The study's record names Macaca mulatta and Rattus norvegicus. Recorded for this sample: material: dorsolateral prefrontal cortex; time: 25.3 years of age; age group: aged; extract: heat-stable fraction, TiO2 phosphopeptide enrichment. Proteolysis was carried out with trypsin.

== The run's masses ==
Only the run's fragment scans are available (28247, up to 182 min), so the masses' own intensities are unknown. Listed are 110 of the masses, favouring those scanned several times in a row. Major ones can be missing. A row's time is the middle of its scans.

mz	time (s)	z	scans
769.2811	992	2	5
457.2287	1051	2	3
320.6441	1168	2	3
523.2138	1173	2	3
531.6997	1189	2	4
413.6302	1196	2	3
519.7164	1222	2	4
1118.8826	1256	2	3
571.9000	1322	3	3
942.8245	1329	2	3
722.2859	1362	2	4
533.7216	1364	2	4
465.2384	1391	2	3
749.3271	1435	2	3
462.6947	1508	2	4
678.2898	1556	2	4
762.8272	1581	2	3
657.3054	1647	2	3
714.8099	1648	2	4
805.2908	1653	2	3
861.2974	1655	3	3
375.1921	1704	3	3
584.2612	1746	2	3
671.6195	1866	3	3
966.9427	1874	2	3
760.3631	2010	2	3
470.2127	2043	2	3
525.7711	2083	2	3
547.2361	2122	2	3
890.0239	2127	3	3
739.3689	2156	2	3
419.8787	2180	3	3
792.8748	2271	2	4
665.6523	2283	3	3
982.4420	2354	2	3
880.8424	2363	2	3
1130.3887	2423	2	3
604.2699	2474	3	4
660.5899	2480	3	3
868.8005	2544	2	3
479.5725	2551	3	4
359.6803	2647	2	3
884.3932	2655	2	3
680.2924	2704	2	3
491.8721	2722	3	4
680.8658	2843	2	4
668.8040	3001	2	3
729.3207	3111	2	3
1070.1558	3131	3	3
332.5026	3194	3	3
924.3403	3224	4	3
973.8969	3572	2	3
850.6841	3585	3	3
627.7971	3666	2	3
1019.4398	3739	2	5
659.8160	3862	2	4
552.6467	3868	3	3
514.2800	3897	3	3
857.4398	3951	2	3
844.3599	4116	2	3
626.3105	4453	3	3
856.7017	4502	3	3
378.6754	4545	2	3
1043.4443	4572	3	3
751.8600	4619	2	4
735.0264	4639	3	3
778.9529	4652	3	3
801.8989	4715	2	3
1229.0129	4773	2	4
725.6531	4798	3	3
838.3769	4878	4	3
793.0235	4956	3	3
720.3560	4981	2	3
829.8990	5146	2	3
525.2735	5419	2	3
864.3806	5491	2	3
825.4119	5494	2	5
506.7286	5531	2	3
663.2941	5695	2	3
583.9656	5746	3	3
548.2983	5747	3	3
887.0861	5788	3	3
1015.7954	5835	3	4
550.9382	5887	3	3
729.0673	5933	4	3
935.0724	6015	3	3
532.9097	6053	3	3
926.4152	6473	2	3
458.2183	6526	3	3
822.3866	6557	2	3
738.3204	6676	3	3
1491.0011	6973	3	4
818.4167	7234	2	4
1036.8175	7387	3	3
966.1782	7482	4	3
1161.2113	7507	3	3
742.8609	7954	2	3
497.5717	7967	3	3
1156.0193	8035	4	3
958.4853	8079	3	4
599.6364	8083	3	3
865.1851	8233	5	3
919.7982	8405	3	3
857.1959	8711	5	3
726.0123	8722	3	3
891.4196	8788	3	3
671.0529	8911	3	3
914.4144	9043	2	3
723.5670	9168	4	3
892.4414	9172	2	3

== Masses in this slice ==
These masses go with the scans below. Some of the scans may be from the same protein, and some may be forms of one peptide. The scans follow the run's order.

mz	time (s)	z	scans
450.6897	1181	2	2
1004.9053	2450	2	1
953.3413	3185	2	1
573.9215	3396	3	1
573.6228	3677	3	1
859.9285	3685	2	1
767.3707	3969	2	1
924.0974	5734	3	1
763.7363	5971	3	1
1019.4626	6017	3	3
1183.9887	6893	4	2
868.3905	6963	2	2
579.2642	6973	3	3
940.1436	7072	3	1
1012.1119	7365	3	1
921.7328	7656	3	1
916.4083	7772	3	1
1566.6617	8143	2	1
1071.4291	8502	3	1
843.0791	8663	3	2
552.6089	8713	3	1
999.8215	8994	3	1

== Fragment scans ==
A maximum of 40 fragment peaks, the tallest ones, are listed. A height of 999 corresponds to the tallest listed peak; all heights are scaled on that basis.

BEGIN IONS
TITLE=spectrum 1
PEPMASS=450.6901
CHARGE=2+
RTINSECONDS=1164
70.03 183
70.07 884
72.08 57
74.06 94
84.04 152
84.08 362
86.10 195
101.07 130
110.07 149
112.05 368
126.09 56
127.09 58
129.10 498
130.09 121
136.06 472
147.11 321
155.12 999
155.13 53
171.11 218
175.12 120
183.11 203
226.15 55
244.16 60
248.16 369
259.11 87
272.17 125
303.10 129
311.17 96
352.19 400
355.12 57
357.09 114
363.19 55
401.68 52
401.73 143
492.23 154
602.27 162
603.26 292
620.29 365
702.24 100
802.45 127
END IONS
Best candidate: S[+79.9663]IQEDTK
Posterior probability: 0.98
Alternatives: none in contention
Fragment matches: immonium T (74.06) | immonium E-H2O (84.04) | immonium K-NH3 (84.08) | immonium L/I (86.10) | immonium Q (101.07) | y1-H2O (129.10) | y1-NH3 (130.09) | y1 (147.11) | b2-H3PO4 (183.11) | y2 (248.16) | b3-H3PO4 (311.17) | y3 (363.19) | y4 (492.23) | y5-H2O (602.27) | y5-NH3 (603.26) | y5 (620.29)

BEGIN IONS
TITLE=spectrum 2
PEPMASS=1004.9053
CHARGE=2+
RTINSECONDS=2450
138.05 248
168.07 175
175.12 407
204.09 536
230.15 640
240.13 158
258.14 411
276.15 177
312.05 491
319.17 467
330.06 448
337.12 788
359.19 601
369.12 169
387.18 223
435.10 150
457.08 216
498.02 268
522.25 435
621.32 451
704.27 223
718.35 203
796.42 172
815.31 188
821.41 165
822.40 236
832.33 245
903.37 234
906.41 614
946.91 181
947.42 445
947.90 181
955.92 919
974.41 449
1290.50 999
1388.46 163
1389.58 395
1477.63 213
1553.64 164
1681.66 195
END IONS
Best candidate: TKEYVSNDAAQS[+79.9663]DDEEK
Posterior probability: 0.99
Alternatives: none in contention
Fragment matches: b2 (230.15) | y2-H2O (258.14) | y2 (276.15) | b3 (359.19) | y3-H2O (387.18) | b4 (522.25) | b5 (621.32) | y6-H3PO4 (704.27) | b7 (822.40) | y7-H3PO4 (832.33) | y8-H3PO4 (903.37) | precursor-H3PO4^2 (955.92) | y9-H3PO4 (974.41) | y12-H3PO4 (1290.50) | y12 (1388.46) | y13-H3PO4 (1389.58) | y15-H3PO4 (1681.66)

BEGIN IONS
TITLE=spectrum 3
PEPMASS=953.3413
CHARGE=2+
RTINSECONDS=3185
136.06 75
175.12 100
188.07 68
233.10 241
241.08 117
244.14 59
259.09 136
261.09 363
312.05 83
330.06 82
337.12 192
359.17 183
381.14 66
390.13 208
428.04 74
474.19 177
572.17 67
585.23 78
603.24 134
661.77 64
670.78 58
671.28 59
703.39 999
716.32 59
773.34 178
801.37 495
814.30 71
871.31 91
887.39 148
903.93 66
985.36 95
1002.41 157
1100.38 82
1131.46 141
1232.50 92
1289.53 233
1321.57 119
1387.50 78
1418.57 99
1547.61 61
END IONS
Best candidate: MEEEGTEDNGLEDDS[+79.9663]R
Posterior probability: 0.99
Alternatives: none in contention
Fragment matches: y1 (175.12) | a2 (233.10) | int(EE-H2O) (241.08) | y2-H3PO4 (244.14) | int(EE) (259.09) | b2 (261.09) | y3-H3PO4 (359.17) | b3 (390.13) | y4-H3PO4 (474.19) | y4 (572.17) | y5-H3PO4 (603.24) | y6-H3PO4 (716.32) | y7-H3PO4 (773.34) | y6 (814.30) | y7 (871.31) | y8-H3PO4 (887.39) | y8 (985.36) | y9-H3PO4 (1002.41) | y9 (1100.38) | y10-H3PO4 (1131.46) | y11-H3PO4 (1232.50) | y12-H3PO4 (1289.53) | y12 (1387.50) | y13-H3PO4 (1418.57) | y14-H3PO4 (1547.61)

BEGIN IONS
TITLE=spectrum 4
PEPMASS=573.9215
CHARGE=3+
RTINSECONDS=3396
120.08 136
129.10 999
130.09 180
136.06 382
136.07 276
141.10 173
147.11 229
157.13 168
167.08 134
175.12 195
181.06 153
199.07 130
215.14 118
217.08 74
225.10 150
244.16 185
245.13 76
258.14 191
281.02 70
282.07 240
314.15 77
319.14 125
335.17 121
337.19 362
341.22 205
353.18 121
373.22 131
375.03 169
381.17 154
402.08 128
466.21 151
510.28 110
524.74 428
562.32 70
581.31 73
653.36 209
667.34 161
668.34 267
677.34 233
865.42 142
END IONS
Best candidate: ESS[+79.9663]PFINSTDTEKGK
Posterior probability: 0.85
Alternatives: none in contention
Fragment matches: immonium F (120.08) | y1-H2O (129.10) | y1-NH3 (130.09) | y1 (147.11) | b2-H2O (199.07) | b2 (217.08) | y5 (562.32) | y6 (677.34) | y8 (865.42)

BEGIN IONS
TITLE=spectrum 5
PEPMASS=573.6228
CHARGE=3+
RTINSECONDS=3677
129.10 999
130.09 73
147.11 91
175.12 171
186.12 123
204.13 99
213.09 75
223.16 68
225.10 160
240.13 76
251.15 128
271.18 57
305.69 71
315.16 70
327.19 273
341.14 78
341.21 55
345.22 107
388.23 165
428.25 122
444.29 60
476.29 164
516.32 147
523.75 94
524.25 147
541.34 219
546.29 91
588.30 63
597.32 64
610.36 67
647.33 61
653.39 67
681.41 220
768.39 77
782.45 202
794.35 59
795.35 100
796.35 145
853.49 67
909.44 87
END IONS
Best candidate: GKELPDQATAS[+79.9663]PVVAR
Posterior probability: 0.99
Alternatives: none in contention
Fragment matches: y1 (175.12) | b2 (186.12) | y5^2 (271.18) | y6-H3PO4^2 (305.69) | b3 (315.16) | int(PDQ) (341.14) | y7-H3PO4^2 (341.21) | y3 (345.22) | b4 (428.25) | y4 (444.29) | y5 (541.34) | y12-H3PO4^2 (597.32) | y6-H3PO4 (610.36) | y7-H3PO4 (681.41) | b7 (768.39) | y8-H3PO4 (782.45) | y9-H3PO4 (853.49)

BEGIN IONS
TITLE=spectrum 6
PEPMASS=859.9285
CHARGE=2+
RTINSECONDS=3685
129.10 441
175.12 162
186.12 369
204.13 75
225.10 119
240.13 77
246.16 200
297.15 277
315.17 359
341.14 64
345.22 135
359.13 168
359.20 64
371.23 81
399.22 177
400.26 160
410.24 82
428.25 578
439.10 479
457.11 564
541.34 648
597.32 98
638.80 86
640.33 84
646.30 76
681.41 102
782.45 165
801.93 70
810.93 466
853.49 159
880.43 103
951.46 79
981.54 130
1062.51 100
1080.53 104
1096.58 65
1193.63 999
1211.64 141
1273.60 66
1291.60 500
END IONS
Same neutral mass as scan 5, in a different charge state and at about the same time. Recurring here: scan 5's b2, b3, b4, y1, y3 and y5.
Best candidate: GKELPDQATAS[+79.9663]PVVAR
Posterior probability: 0.98
Alternatives: none in contention
Fragment matches: y1 (175.12) | b2 (186.12) | y2 (246.16) | b3-H2O (297.15) | b3 (315.17) | int(PDQ) (341.14) | y3 (345.22) | int(KEL) (371.23) | b4-H2O (410.24) | b4 (428.25) | y5 (541.34) | y12-H3PO4^2 (597.32) | b6 (640.33) | y12^2 (646.30) | y7-H3PO4 (681.41) | y8-H3PO4 (782.45) | precursor-H3PO4^2 (810.93) | y9-H3PO4 (853.49) | y8 (880.43) | y9 (951.46) | y10-H3PO4 (981.54) | b11-H3PO4 (1080.53) | y11-H3PO4 (1096.58) | y12-H3PO4 (1193.63) | y12-H2O (1273.60) | y12 (1291.60)

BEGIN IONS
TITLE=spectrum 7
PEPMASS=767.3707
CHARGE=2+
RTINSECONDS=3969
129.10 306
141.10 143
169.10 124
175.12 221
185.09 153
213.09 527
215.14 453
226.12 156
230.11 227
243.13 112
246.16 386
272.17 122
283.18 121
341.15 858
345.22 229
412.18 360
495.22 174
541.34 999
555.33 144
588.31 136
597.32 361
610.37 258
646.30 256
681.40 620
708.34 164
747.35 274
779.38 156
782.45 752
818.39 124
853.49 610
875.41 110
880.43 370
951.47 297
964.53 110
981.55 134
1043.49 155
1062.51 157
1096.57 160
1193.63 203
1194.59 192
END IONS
Compared with scan 6, the neutral mass is about 185.12 Da lighter. Shared peaks include that scan's y1, y2, y3, y5, y8, y9 and y12^2. Moved by the same mass: that scan's b4 to 243.13 (b2 here).
Best candidate: ELPDQATAS[+79.9663]PVVAR
Posterior probability: 0.99
Alternatives: none in contention
Fragment matches: y1 (175.12) | int(PD-CO) (185.09) | int(PD) (213.09) | a2 (215.14) | b2 (243.13) | y2 (246.16) | int(PDQ) (341.15) | y3 (345.22) | int(PDQA) (412.18) | y5 (541.34) | y12-H3PO4^2 (597.32) | y6-H3PO4 (610.37) | y12^2 (646.30) | y7-H3PO4 (681.40) | y6 (708.34) | y7 (779.38) | y8-H3PO4 (782.45) | y9-H3PO4 (853.49) | y8 (880.43) | y9 (951.47) | y10-H3PO4 (981.55) | y10-NH3 (1062.51) | y11-H3PO4 (1096.57) | y12-H3PO4 (1193.63)

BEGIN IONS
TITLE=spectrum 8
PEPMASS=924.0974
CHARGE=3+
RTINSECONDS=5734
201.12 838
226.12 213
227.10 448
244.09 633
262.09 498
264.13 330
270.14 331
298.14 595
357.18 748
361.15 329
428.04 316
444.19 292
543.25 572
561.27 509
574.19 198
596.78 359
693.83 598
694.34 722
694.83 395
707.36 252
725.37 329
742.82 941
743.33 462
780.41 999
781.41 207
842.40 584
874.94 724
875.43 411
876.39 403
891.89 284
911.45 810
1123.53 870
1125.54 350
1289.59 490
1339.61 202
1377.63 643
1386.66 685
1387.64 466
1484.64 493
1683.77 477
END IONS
Best candidate: TVTC[+57.0215]VTVVQPEAPPS[+79.9663]PDMPQAATHR as its M+1 isotope
Posterior probability: 0.85
Alternatives: none in contention
Fragment matches: b2 (201.12) | int(QP) (226.12) | int(PE) (227.10) | int(TC[+57.0215]) (262.09) | int(PEA) (298.14) | int(VTC[+57.0215]) (361.15) | b4-H2O (444.19) | b5-H2O (543.25) | b5 (561.27) | int(PPS[+79.9663]PD) (574.19) | y11-H3PO4^2 (596.78) | y13-H3PO4^2 (693.83) | y13-H3PO4^2+i (694.34) | y13^2 (742.82) | y7 (780.41) | y16-H3PO4^2 (842.40) | y8 (911.45) | y10 (1123.53) | y12-H3PO4 (1289.59) | y13-H3PO4 (1386.66) | y13 (1484.64) | y16-H3PO4 (1683.77)

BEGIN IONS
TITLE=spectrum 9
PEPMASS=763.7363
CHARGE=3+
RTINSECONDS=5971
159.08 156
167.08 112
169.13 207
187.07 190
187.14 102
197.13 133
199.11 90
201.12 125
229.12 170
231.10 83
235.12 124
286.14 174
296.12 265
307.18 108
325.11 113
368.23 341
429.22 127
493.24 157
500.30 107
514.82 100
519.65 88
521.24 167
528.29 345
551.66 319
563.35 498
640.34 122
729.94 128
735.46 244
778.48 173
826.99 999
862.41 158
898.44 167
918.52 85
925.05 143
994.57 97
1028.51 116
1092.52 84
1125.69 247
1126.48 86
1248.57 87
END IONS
Best candidate: DASS[+79.9663]PVPPPHVPPPVPPLRPR
Posterior probability: 0.75
Alternatives: DAS[+79.9663]SPVPPPHVPPPVPPLRPR 0.15
Fragment matches, assuming the first: a2 (159.08) | int(PV-CO) (169.13) | b2 (187.07) | int(PV) (197.13) | int(PH) (235.12) | y6^2 (368.23) | int(PPPH) (429.22) | y9^2 (514.82) | int(PPPHV) (528.29) | y10^2 (563.35) | y13^2 (729.94) | y6 (735.46) | y15^2 (826.99) | y17^2 (925.05) | y10 (1125.69)

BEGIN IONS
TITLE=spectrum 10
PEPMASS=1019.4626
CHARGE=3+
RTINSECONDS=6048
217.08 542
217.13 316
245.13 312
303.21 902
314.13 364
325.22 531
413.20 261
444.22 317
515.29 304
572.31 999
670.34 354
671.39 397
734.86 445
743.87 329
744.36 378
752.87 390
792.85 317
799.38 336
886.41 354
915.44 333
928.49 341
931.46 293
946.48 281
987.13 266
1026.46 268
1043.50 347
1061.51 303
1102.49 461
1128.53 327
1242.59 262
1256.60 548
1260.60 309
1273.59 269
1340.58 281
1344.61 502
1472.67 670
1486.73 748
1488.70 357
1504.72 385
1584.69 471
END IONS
Best candidate: SEPVKEESSELEQPFAQDTSS[+79.9663]VGPDRK
Posterior probability: 0.50
Alternatives: SEPVKEESSELEQPFAQDTS[+79.9663]SVGPDRK 0.30; SEPVKEESSELEQPFAQDT[+79.9663]SSVGPDRK 0.15
Fragment matches, assuming the first: b2 (217.08) | int(PF-CO) (217.13) | int(PF) (245.13) | y2 (303.21) | b3 (314.13) | int(PVK) (325.22) | b4 (413.20) | int(QPFA) (444.22) | y4 (515.29) | y5 (572.31) | b6 (670.34) | y6 (671.39) | y14-H3PO4^2 (743.87) | y14-H3PO4^2+i (744.36) | y14^2 (792.85) | b7 (799.38) | b8 (886.41) | y9-H3PO4 (928.49) | y9 (1026.46) | y10-H3PO4 (1043.50) | b10 (1102.49) | y12-H3PO4 (1242.59) | y23-H3PO4^2 (1273.59) | y12 (1340.58) | b12 (1344.61) | b13 (1472.67) | y14-H3PO4 (1486.73) | y14 (1584.69)

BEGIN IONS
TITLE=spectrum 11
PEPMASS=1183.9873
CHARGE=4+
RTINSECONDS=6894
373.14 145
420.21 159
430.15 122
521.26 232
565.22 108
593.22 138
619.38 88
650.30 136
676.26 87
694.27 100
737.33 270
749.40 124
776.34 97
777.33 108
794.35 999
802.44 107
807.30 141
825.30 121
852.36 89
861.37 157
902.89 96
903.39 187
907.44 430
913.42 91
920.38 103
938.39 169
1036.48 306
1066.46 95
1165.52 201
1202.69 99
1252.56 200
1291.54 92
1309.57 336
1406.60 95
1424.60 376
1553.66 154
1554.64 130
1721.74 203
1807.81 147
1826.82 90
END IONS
Best candidate: none found

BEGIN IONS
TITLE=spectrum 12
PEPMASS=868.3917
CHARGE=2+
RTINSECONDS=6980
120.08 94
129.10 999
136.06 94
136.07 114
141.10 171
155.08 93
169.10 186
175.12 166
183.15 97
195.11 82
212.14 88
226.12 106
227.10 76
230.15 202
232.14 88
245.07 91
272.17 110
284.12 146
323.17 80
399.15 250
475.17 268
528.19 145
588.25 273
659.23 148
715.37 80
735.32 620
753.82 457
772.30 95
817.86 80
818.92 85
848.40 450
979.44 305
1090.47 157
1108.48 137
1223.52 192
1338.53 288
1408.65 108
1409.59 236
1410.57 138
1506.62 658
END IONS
Best candidate: TKPADDEMLFIY[+79.9663]GR
Posterior probability: 0.99
Alternatives: none in contention
Fragment matches: immonium F (120.08) | immonium Y (136.07) | int(PA-CO) (141.10) | int(PA) (169.10) | y1 (175.12) | b2-H2O (212.14) | b2 (230.15) | y2 (232.14) | int(DE) (245.07) | int(PAD) (284.12) | int(PADD) (399.15) | y3 (475.17) | int(PADDE) (528.19) | y4 (588.25) | int(PADDEM) (659.23) | y5 (735.32) | y12^2 (753.82) | y13^2 (817.86) | y6 (848.40) | y7 (979.44) | y8-H2O (1090.47) | y8 (1108.48) | y9 (1223.52) | y10 (1338.53) | y12 (1506.62)

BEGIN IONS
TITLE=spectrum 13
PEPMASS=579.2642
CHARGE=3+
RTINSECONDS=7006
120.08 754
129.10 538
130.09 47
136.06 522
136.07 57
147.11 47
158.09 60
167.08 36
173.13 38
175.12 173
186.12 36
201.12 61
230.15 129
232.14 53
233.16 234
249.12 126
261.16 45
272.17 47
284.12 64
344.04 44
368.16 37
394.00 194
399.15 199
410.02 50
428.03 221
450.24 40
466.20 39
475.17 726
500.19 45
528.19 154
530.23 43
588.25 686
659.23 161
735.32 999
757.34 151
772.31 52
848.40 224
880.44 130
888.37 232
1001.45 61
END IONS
The same neutral mass as scan 12, in a different charge state and at about the same time. Recurring here: scan 12's b2, y1, y2, y3, y4, y5 and y6.
Best candidate: TKPADDEMLFIY[+79.9663]GR
Posterior probability: 0.99
Alternatives: none in contention
Fragment matches: immonium F (120.08) | immonium Y (136.07) | y1-NH3 (158.09) | y1 (175.12) | b2 (230.15) | y2 (232.14) | int(LF-CO) (233.16) | int(LF) (261.16) | int(PAD) (284.12) | int(PADD) (399.15) | y3 (475.17) | int(PADDE) (528.19) | y4 (588.25) | int(PADDEM) (659.23) | y5 (735.32) | y6 (848.40) | b8 (888.37) | b9 (1001.45)

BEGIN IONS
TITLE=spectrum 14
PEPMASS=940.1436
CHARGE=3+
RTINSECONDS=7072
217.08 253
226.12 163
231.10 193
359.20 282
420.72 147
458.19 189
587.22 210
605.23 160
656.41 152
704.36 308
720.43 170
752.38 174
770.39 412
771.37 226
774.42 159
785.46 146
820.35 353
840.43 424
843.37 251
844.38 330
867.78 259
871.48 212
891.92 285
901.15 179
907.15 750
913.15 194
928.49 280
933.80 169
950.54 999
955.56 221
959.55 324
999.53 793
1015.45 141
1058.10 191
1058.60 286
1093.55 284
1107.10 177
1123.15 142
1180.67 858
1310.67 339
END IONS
Best candidate: no confident match

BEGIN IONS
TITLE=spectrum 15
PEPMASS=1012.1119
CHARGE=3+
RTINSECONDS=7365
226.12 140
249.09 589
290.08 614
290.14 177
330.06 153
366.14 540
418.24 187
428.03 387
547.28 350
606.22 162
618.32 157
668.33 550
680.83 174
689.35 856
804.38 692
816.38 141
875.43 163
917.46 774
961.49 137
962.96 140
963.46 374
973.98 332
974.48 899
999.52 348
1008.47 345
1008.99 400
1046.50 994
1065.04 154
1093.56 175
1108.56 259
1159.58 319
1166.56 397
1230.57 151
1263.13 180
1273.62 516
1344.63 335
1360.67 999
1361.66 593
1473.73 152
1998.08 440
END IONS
Best candidate: M[+15.9949]TNNEDSLS[+79.9663]PTSSTLSNLELDAAEKDR
Posterior probability: 0.90
Alternatives: M[+15.9949]TNNEDS[+79.9663]LSPTSSTLSNLELDAAEKDR 0.05
Fragment matches, assuming the first: b2 (249.09) | y2 (290.14) | y3 (418.24) | y4 (547.28) | b5 (606.22) | y5 (618.32) | y12^2 (680.83) | y6 (689.35) | y7 (804.38) | y8 (917.46) | y18^2 (973.98) | y9 (1046.50) | y20-H3PO4^2 (1065.04) | y21-H3PO4^2 (1108.56) | y10 (1159.58) | y23-H3PO4^2 (1230.57) | y11 (1273.62) | y25-H3PO4^2 (1344.63) | y12 (1360.67) | y13 (1473.73)

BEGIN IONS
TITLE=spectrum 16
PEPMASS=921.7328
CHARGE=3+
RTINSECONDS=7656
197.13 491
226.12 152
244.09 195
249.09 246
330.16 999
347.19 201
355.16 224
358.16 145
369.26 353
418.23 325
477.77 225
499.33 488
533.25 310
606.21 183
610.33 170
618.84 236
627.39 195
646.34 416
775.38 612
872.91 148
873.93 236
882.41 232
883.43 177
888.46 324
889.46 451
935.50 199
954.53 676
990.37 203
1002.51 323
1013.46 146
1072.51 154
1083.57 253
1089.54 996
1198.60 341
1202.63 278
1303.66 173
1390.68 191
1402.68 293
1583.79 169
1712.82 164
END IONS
Relative to scan 15, the neutral mass is about 271.14 Da lighter. Shared peaks include scan 15's b2 and b5. Moved by the same mass: that scan's y7 to 533.25 (y5 here), y8 to 646.34 (y6 here), y9 to 775.38 (y7 here), y10 to 888.46 (y8 here), y12 to 1089.54 (y10 here).
Best candidate: M[+15.9949]TNNEDSLS[+79.9663]PTSSTLSNLELDAAEK
Posterior probability: 0.65
Alternatives: M[+15.9949]TNNEDS[+79.9663]LSPTSSTLSNLELDAAEK 0.25
Fragment matches, assuming the first: int(NE) (244.09) | b2 (249.09) | y3-NH3 (330.16) | y3 (347.19) | int(ELD) (358.16) | y4 (418.23) | y5 (533.25) | b5 (606.21) | y6 (646.34) | y7 (775.38) | y17-H3PO4^2 (872.91) | y8 (888.46) | b9-H3PO4 (990.37) | y9 (1002.51) | y19-NH3^2 (1013.46) | y10-NH3 (1072.51) | y10 (1089.54) | y11 (1202.63) | y12 (1303.66) | y13 (1390.68)

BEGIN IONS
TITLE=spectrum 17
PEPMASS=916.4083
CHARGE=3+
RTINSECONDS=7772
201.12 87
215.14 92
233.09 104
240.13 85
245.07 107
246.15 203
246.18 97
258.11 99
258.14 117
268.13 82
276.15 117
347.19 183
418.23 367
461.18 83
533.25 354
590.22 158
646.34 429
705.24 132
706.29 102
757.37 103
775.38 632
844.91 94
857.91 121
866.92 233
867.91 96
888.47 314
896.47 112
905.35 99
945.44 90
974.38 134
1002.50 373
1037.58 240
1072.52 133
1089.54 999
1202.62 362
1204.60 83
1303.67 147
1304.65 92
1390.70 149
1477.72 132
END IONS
Best candidate: MTNNEDSLS[+79.9663]PTSSTLSNLELDAAEK
Posterior probability: 0.95
Alternatives: none in contention
Fragment matches: int(SL) (201.12) | int(TL) (215.14) | b2 (233.09) | int(ED) (245.07) | int(DAA) (258.11) | y2-H2O (258.14) | y2 (276.15) | y3 (347.19) | y4 (418.23) | b4 (461.18) | y5 (533.25) | b5 (590.22) | y6 (646.34) | b6 (705.24) | y7-H2O (757.37) | y7 (775.38) | b8 (905.35) | b9-H3PO4 (974.38) | y9 (1002.50) | y10 (1089.54) | y11 (1202.62) | y12 (1303.67) | y13 (1390.70) | y14 (1477.72)

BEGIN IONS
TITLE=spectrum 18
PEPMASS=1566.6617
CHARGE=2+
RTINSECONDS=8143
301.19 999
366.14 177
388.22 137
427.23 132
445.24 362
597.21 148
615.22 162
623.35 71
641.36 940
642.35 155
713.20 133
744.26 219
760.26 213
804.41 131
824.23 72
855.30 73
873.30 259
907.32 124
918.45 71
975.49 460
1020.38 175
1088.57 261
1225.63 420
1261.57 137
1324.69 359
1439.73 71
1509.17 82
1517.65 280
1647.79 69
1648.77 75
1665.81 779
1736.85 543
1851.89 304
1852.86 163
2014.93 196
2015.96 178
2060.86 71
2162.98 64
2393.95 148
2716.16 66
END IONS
Best candidate: [+42.0106]-ASES[+79.9663]DTEEFYDAPEDVHLGGGYPVGSPGK
Posterior probability: 0.50
Alternatives: [+42.0106]-AS[+79.9663]ESDTEEFYDAPEDVHLGGGYPVGSPGK 0.25; [+42.0106]-ASESDT[+79.9663]EEFYDAPEDVHLGGGYPVGSPGK 0.20
Fragment matches, assuming the first: y3 (301.19) | y4 (388.22) | y5-H2O (427.23) | y5 (445.24) | b6-H3PO4 (615.22) | y7-H2O (623.35) | y7 (641.36) | b6 (713.20) | b7-H3PO4 (744.26) | y8 (804.41) | b7-H2O (824.23) | b8-H3PO4 (873.30) | y10 (918.45) | y11 (975.49) | b9-H3PO4 (1020.38) | y12 (1088.57) | y13 (1225.63) | y14 (1324.69) | y15 (1439.73) | precursor-H3PO4^2 (1517.65) | y17-H2O (1647.79) | y17-NH3 (1648.77) | y17 (1665.81) | y18 (1736.85) | y19 (1851.89) | y20 (2014.93) | b22-H3PO4 (2393.95)

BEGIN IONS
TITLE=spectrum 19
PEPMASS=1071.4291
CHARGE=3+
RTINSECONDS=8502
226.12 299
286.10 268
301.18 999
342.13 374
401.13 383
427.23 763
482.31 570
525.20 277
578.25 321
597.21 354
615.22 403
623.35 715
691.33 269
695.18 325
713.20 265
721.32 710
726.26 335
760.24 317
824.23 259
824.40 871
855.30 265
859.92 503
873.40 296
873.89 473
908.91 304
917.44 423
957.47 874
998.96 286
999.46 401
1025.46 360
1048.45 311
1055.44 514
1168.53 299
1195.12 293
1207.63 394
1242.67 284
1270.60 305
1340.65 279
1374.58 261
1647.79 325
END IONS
Best candidate: [+42.0106]-ASES[+79.9663]DTEEFYDAPEDVHLGGGYPVGS[+79.9663]PGK
Posterior probability: 0.70
Alternatives: [+42.0106]-AS[+79.9663]ESDTEEFYDAPEDVHLGGGYPVGS[+79.9663]PGK 0.15
Fragment matches, assuming the first: y3 (301.18) | int(PED) (342.13) | y5-H3PO4 (427.23) | y5 (525.20) | int(PEDVH) (578.25) | b6-H3PO4 (615.22) | y7-H3PO4 (623.35) | int(PEDVHL) (691.33) | b6-H2O (695.18) | b6 (713.20) | y7 (721.32) | b7-H2O (824.23) | y17-H3PO4^2 (824.40) | y18-H3PO4^2 (859.92) | y17^2 (873.40) | y18^2 (908.91) | y19-H3PO4^2 (917.44) | y11-H3PO4 (957.47) | y20-H3PO4^2 (998.96) | y20-H3PO4^2+i (999.46) | y11 (1055.44) | y12 (1168.53) | y17-H3PO4 (1647.79)

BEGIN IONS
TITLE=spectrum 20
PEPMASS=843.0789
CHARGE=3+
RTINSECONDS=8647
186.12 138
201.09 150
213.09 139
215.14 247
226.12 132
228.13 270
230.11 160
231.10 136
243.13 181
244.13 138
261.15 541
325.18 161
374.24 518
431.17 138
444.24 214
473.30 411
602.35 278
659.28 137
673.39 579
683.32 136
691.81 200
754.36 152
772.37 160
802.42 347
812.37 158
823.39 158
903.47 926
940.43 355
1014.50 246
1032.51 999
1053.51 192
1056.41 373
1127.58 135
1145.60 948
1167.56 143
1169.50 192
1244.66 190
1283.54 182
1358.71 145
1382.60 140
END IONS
Best candidate: LTQTSS[+79.9663]TEQLNVLETEAEVLNK
Posterior probability: 0.45
Alternatives: LTQTS[+79.9663]STEQLNVLETEAEVLNK 0.25; LTQTSST[+79.9663]EQLNVLETEAEVLNK 0.25
Fragment matches, assuming the first: int(EA) (201.09) | int(TE-H2O) (213.09) | b2 (215.14) | int(LN) (228.13) | int(TQ) (230.11) | int(TE) (231.10) | int(LE) (243.13) | y2-NH3 (244.13) | y2 (261.15) | b3-H2O (325.18) | y3 (374.24) | int(ETEA) (431.17) | b4 (444.24) | y4 (473.30) | y5 (602.35) | y6 (673.39) | y7 (802.42) | y8 (903.47) | y9-H2O (1014.50) | y9 (1032.51) | b9 (1056.41) | y10-H2O (1127.58) | y10 (1145.60) | b10 (1169.50) | y11 (1244.66) | b11 (1283.54) | y12 (1358.71) | b12 (1382.60)

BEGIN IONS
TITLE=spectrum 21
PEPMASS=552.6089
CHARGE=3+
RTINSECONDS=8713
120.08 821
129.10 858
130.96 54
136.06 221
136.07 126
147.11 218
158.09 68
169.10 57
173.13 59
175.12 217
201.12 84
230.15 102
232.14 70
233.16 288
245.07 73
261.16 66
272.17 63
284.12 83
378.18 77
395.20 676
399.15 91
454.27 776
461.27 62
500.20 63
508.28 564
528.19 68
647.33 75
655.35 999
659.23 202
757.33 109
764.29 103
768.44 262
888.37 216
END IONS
Against scan 12, the neutral mass is about 79.96 Da lighter. The peaks in common include scan 12's b2, y1 and y2. Moved by the same mass: scan 12's y3 to 395.20, y4 to 508.28, y5 to 655.35, y6 to 768.44.
Best candidate: TKPADDEMLFIYGR
Posterior probability: 0.98
Alternatives: none in contention
Fragment matches: immonium F (120.08) | immonium Y (136.07) | y1-NH3 (158.09) | int(PA) (169.10) | y1 (175.12) | b2 (230.15) | y2 (232.14) | int(LF-CO) (233.16) | int(DE) (245.07) | int(LF) (261.16) | int(PAD) (284.12) | y3-NH3 (378.18) | y3 (395.20) | int(PADD) (399.15) | y4 (508.28) | int(PADDE) (528.19) | y5 (655.35) | int(PADDEM) (659.23) | b7 (757.33) | y6 (768.44) | b8 (888.37)

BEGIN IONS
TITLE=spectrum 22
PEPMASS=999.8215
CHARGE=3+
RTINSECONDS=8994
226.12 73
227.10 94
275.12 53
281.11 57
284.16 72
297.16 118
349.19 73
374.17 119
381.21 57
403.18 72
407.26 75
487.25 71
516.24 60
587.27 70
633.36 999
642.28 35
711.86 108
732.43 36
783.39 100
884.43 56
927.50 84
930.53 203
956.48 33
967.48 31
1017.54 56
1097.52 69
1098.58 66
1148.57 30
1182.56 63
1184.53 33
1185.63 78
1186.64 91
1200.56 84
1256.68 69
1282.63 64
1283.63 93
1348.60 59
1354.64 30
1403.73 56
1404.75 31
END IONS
Best candidate: VSESPSPVTTNTPAQFASVS[+79.9663]PTVPEFLK
Posterior probability: 0.90
Alternatives: none in contention
Fragment matches: int(PE) (227.10) | int(SPV) (284.16) | int(PAQ) (297.16) | int(PEF) (374.17) | int(PSPV) (381.21) | b4 (403.18) | y3 (407.26) | int(PEFL) (487.25) | b6 (587.27) | y5 (633.36) | y6 (732.43) | b8 (783.39) | b9 (884.43) | y8 (930.53) | b10-H2O (967.48) | y9 (1097.52) | y21-H2O^2 (1148.57) | b12-H2O (1182.56) | y11-H3PO4 (1185.63) | y11-H3PO4+i (1186.64) | b12 (1200.56) | y12-H3PO4 (1256.68) | y11 (1283.63) | y12 (1354.64)

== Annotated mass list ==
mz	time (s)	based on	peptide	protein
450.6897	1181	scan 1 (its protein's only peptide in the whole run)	S[+79.9663]IQEDTK	EHBP1 (rests on one peptide)
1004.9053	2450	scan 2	TKEYVSNDAAQS[+79.9663]DDEEK	WDR44
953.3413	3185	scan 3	MEEEGTEDNGLEDDS[+79.9663]R	a variant or close relative of Scaffold attachment factor B1 isoform 2 (H9FY80)
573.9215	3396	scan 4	ESS[+79.9663]PFINSTDTEKGK	SLC12A5
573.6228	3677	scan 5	GKELPDQATAS[+79.9663]PVVAR	WDR44
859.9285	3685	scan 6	GKELPDQATAS[+79.9663]PVVAR	WDR44
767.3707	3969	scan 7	ELPDQATAS[+79.9663]PVVAR	WDR44
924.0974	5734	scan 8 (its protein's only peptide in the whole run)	TVTC[+57.0215]VTVVQPEAPPS[+79.9663]PDMPQAATHR as its M+1 isotope	PHRF1 (rests on one peptide)
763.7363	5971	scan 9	DASS[+79.9663]PVPPPHVPPPVPPLRPR (site uncertain)	SORBS2
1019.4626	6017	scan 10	SEPVKEESSELEQPFAQDTSS[+79.9663]VGPDRK (site uncertain)	Scaffold attachment factor B1 isoform 2 (H9FY80)
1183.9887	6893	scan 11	not assigned	-
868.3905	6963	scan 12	TKPADDEMLFIY[+79.9663]GR	DBI
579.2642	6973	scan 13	TKPADDEMLFIY[+79.9663]GR	DBI
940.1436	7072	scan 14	not assigned	-
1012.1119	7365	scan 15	M[+15.9949]TNNEDSLS[+79.9663]PTSSTLSNLELDAAEKDR (site uncertain)	Myocardin-related transcription factor B (G7NPP3)
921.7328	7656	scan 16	M[+15.9949]TNNEDSLS[+79.9663]PTSSTLSNLELDAAEK (site uncertain)	Myocardin-related transcription factor B (G7NPP3)
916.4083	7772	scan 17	MTNNEDSLS[+79.9663]PTSSTLSNLELDAAEK	Myocardin-related transcription factor B (G7NPP3)
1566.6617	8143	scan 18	[+42.0106]-ASES[+79.9663]DTEEFYDAPEDVHLGGGYPVGSPGK (site uncertain)	WDR44
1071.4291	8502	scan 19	[+42.0106]-ASES[+79.9663]DTEEFYDAPEDVHLGGGYPVGS[+79.9663]PGK (site uncertain)	WDR44
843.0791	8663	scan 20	LTQTSS[+79.9663]TEQLNVLETEAEVLNK (site uncertain)	WDR44
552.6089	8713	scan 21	TKPADDEMLFIYGR	DBI
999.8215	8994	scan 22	VSESPSPVTTNTPAQFASVS[+79.9663]PTVPEFLK	Myocardin-related transcription factor B (G7NPP3)

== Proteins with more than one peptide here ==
- Scans 2, 5, 6, 7, 18, 19 and 20: 5 peptides of WD repeat-containing protein 44 (WDR44, H9ZAC9). These scans cover residues 2-30, 86-101, 157-178 and 391-407 of its 912 residues.
- Scans 3 and 10: 2 peptides of Scaffold attachment factor B1 isoform 2 (H9FY80) or of its close relatives.
- Scans 15, 16, 17 and 22: 3 peptides of Myocardin-related transcription factor B (EGK_12521, G7NPP3). These scans cover residues 206-233 and 535-561 of its 1088 residues.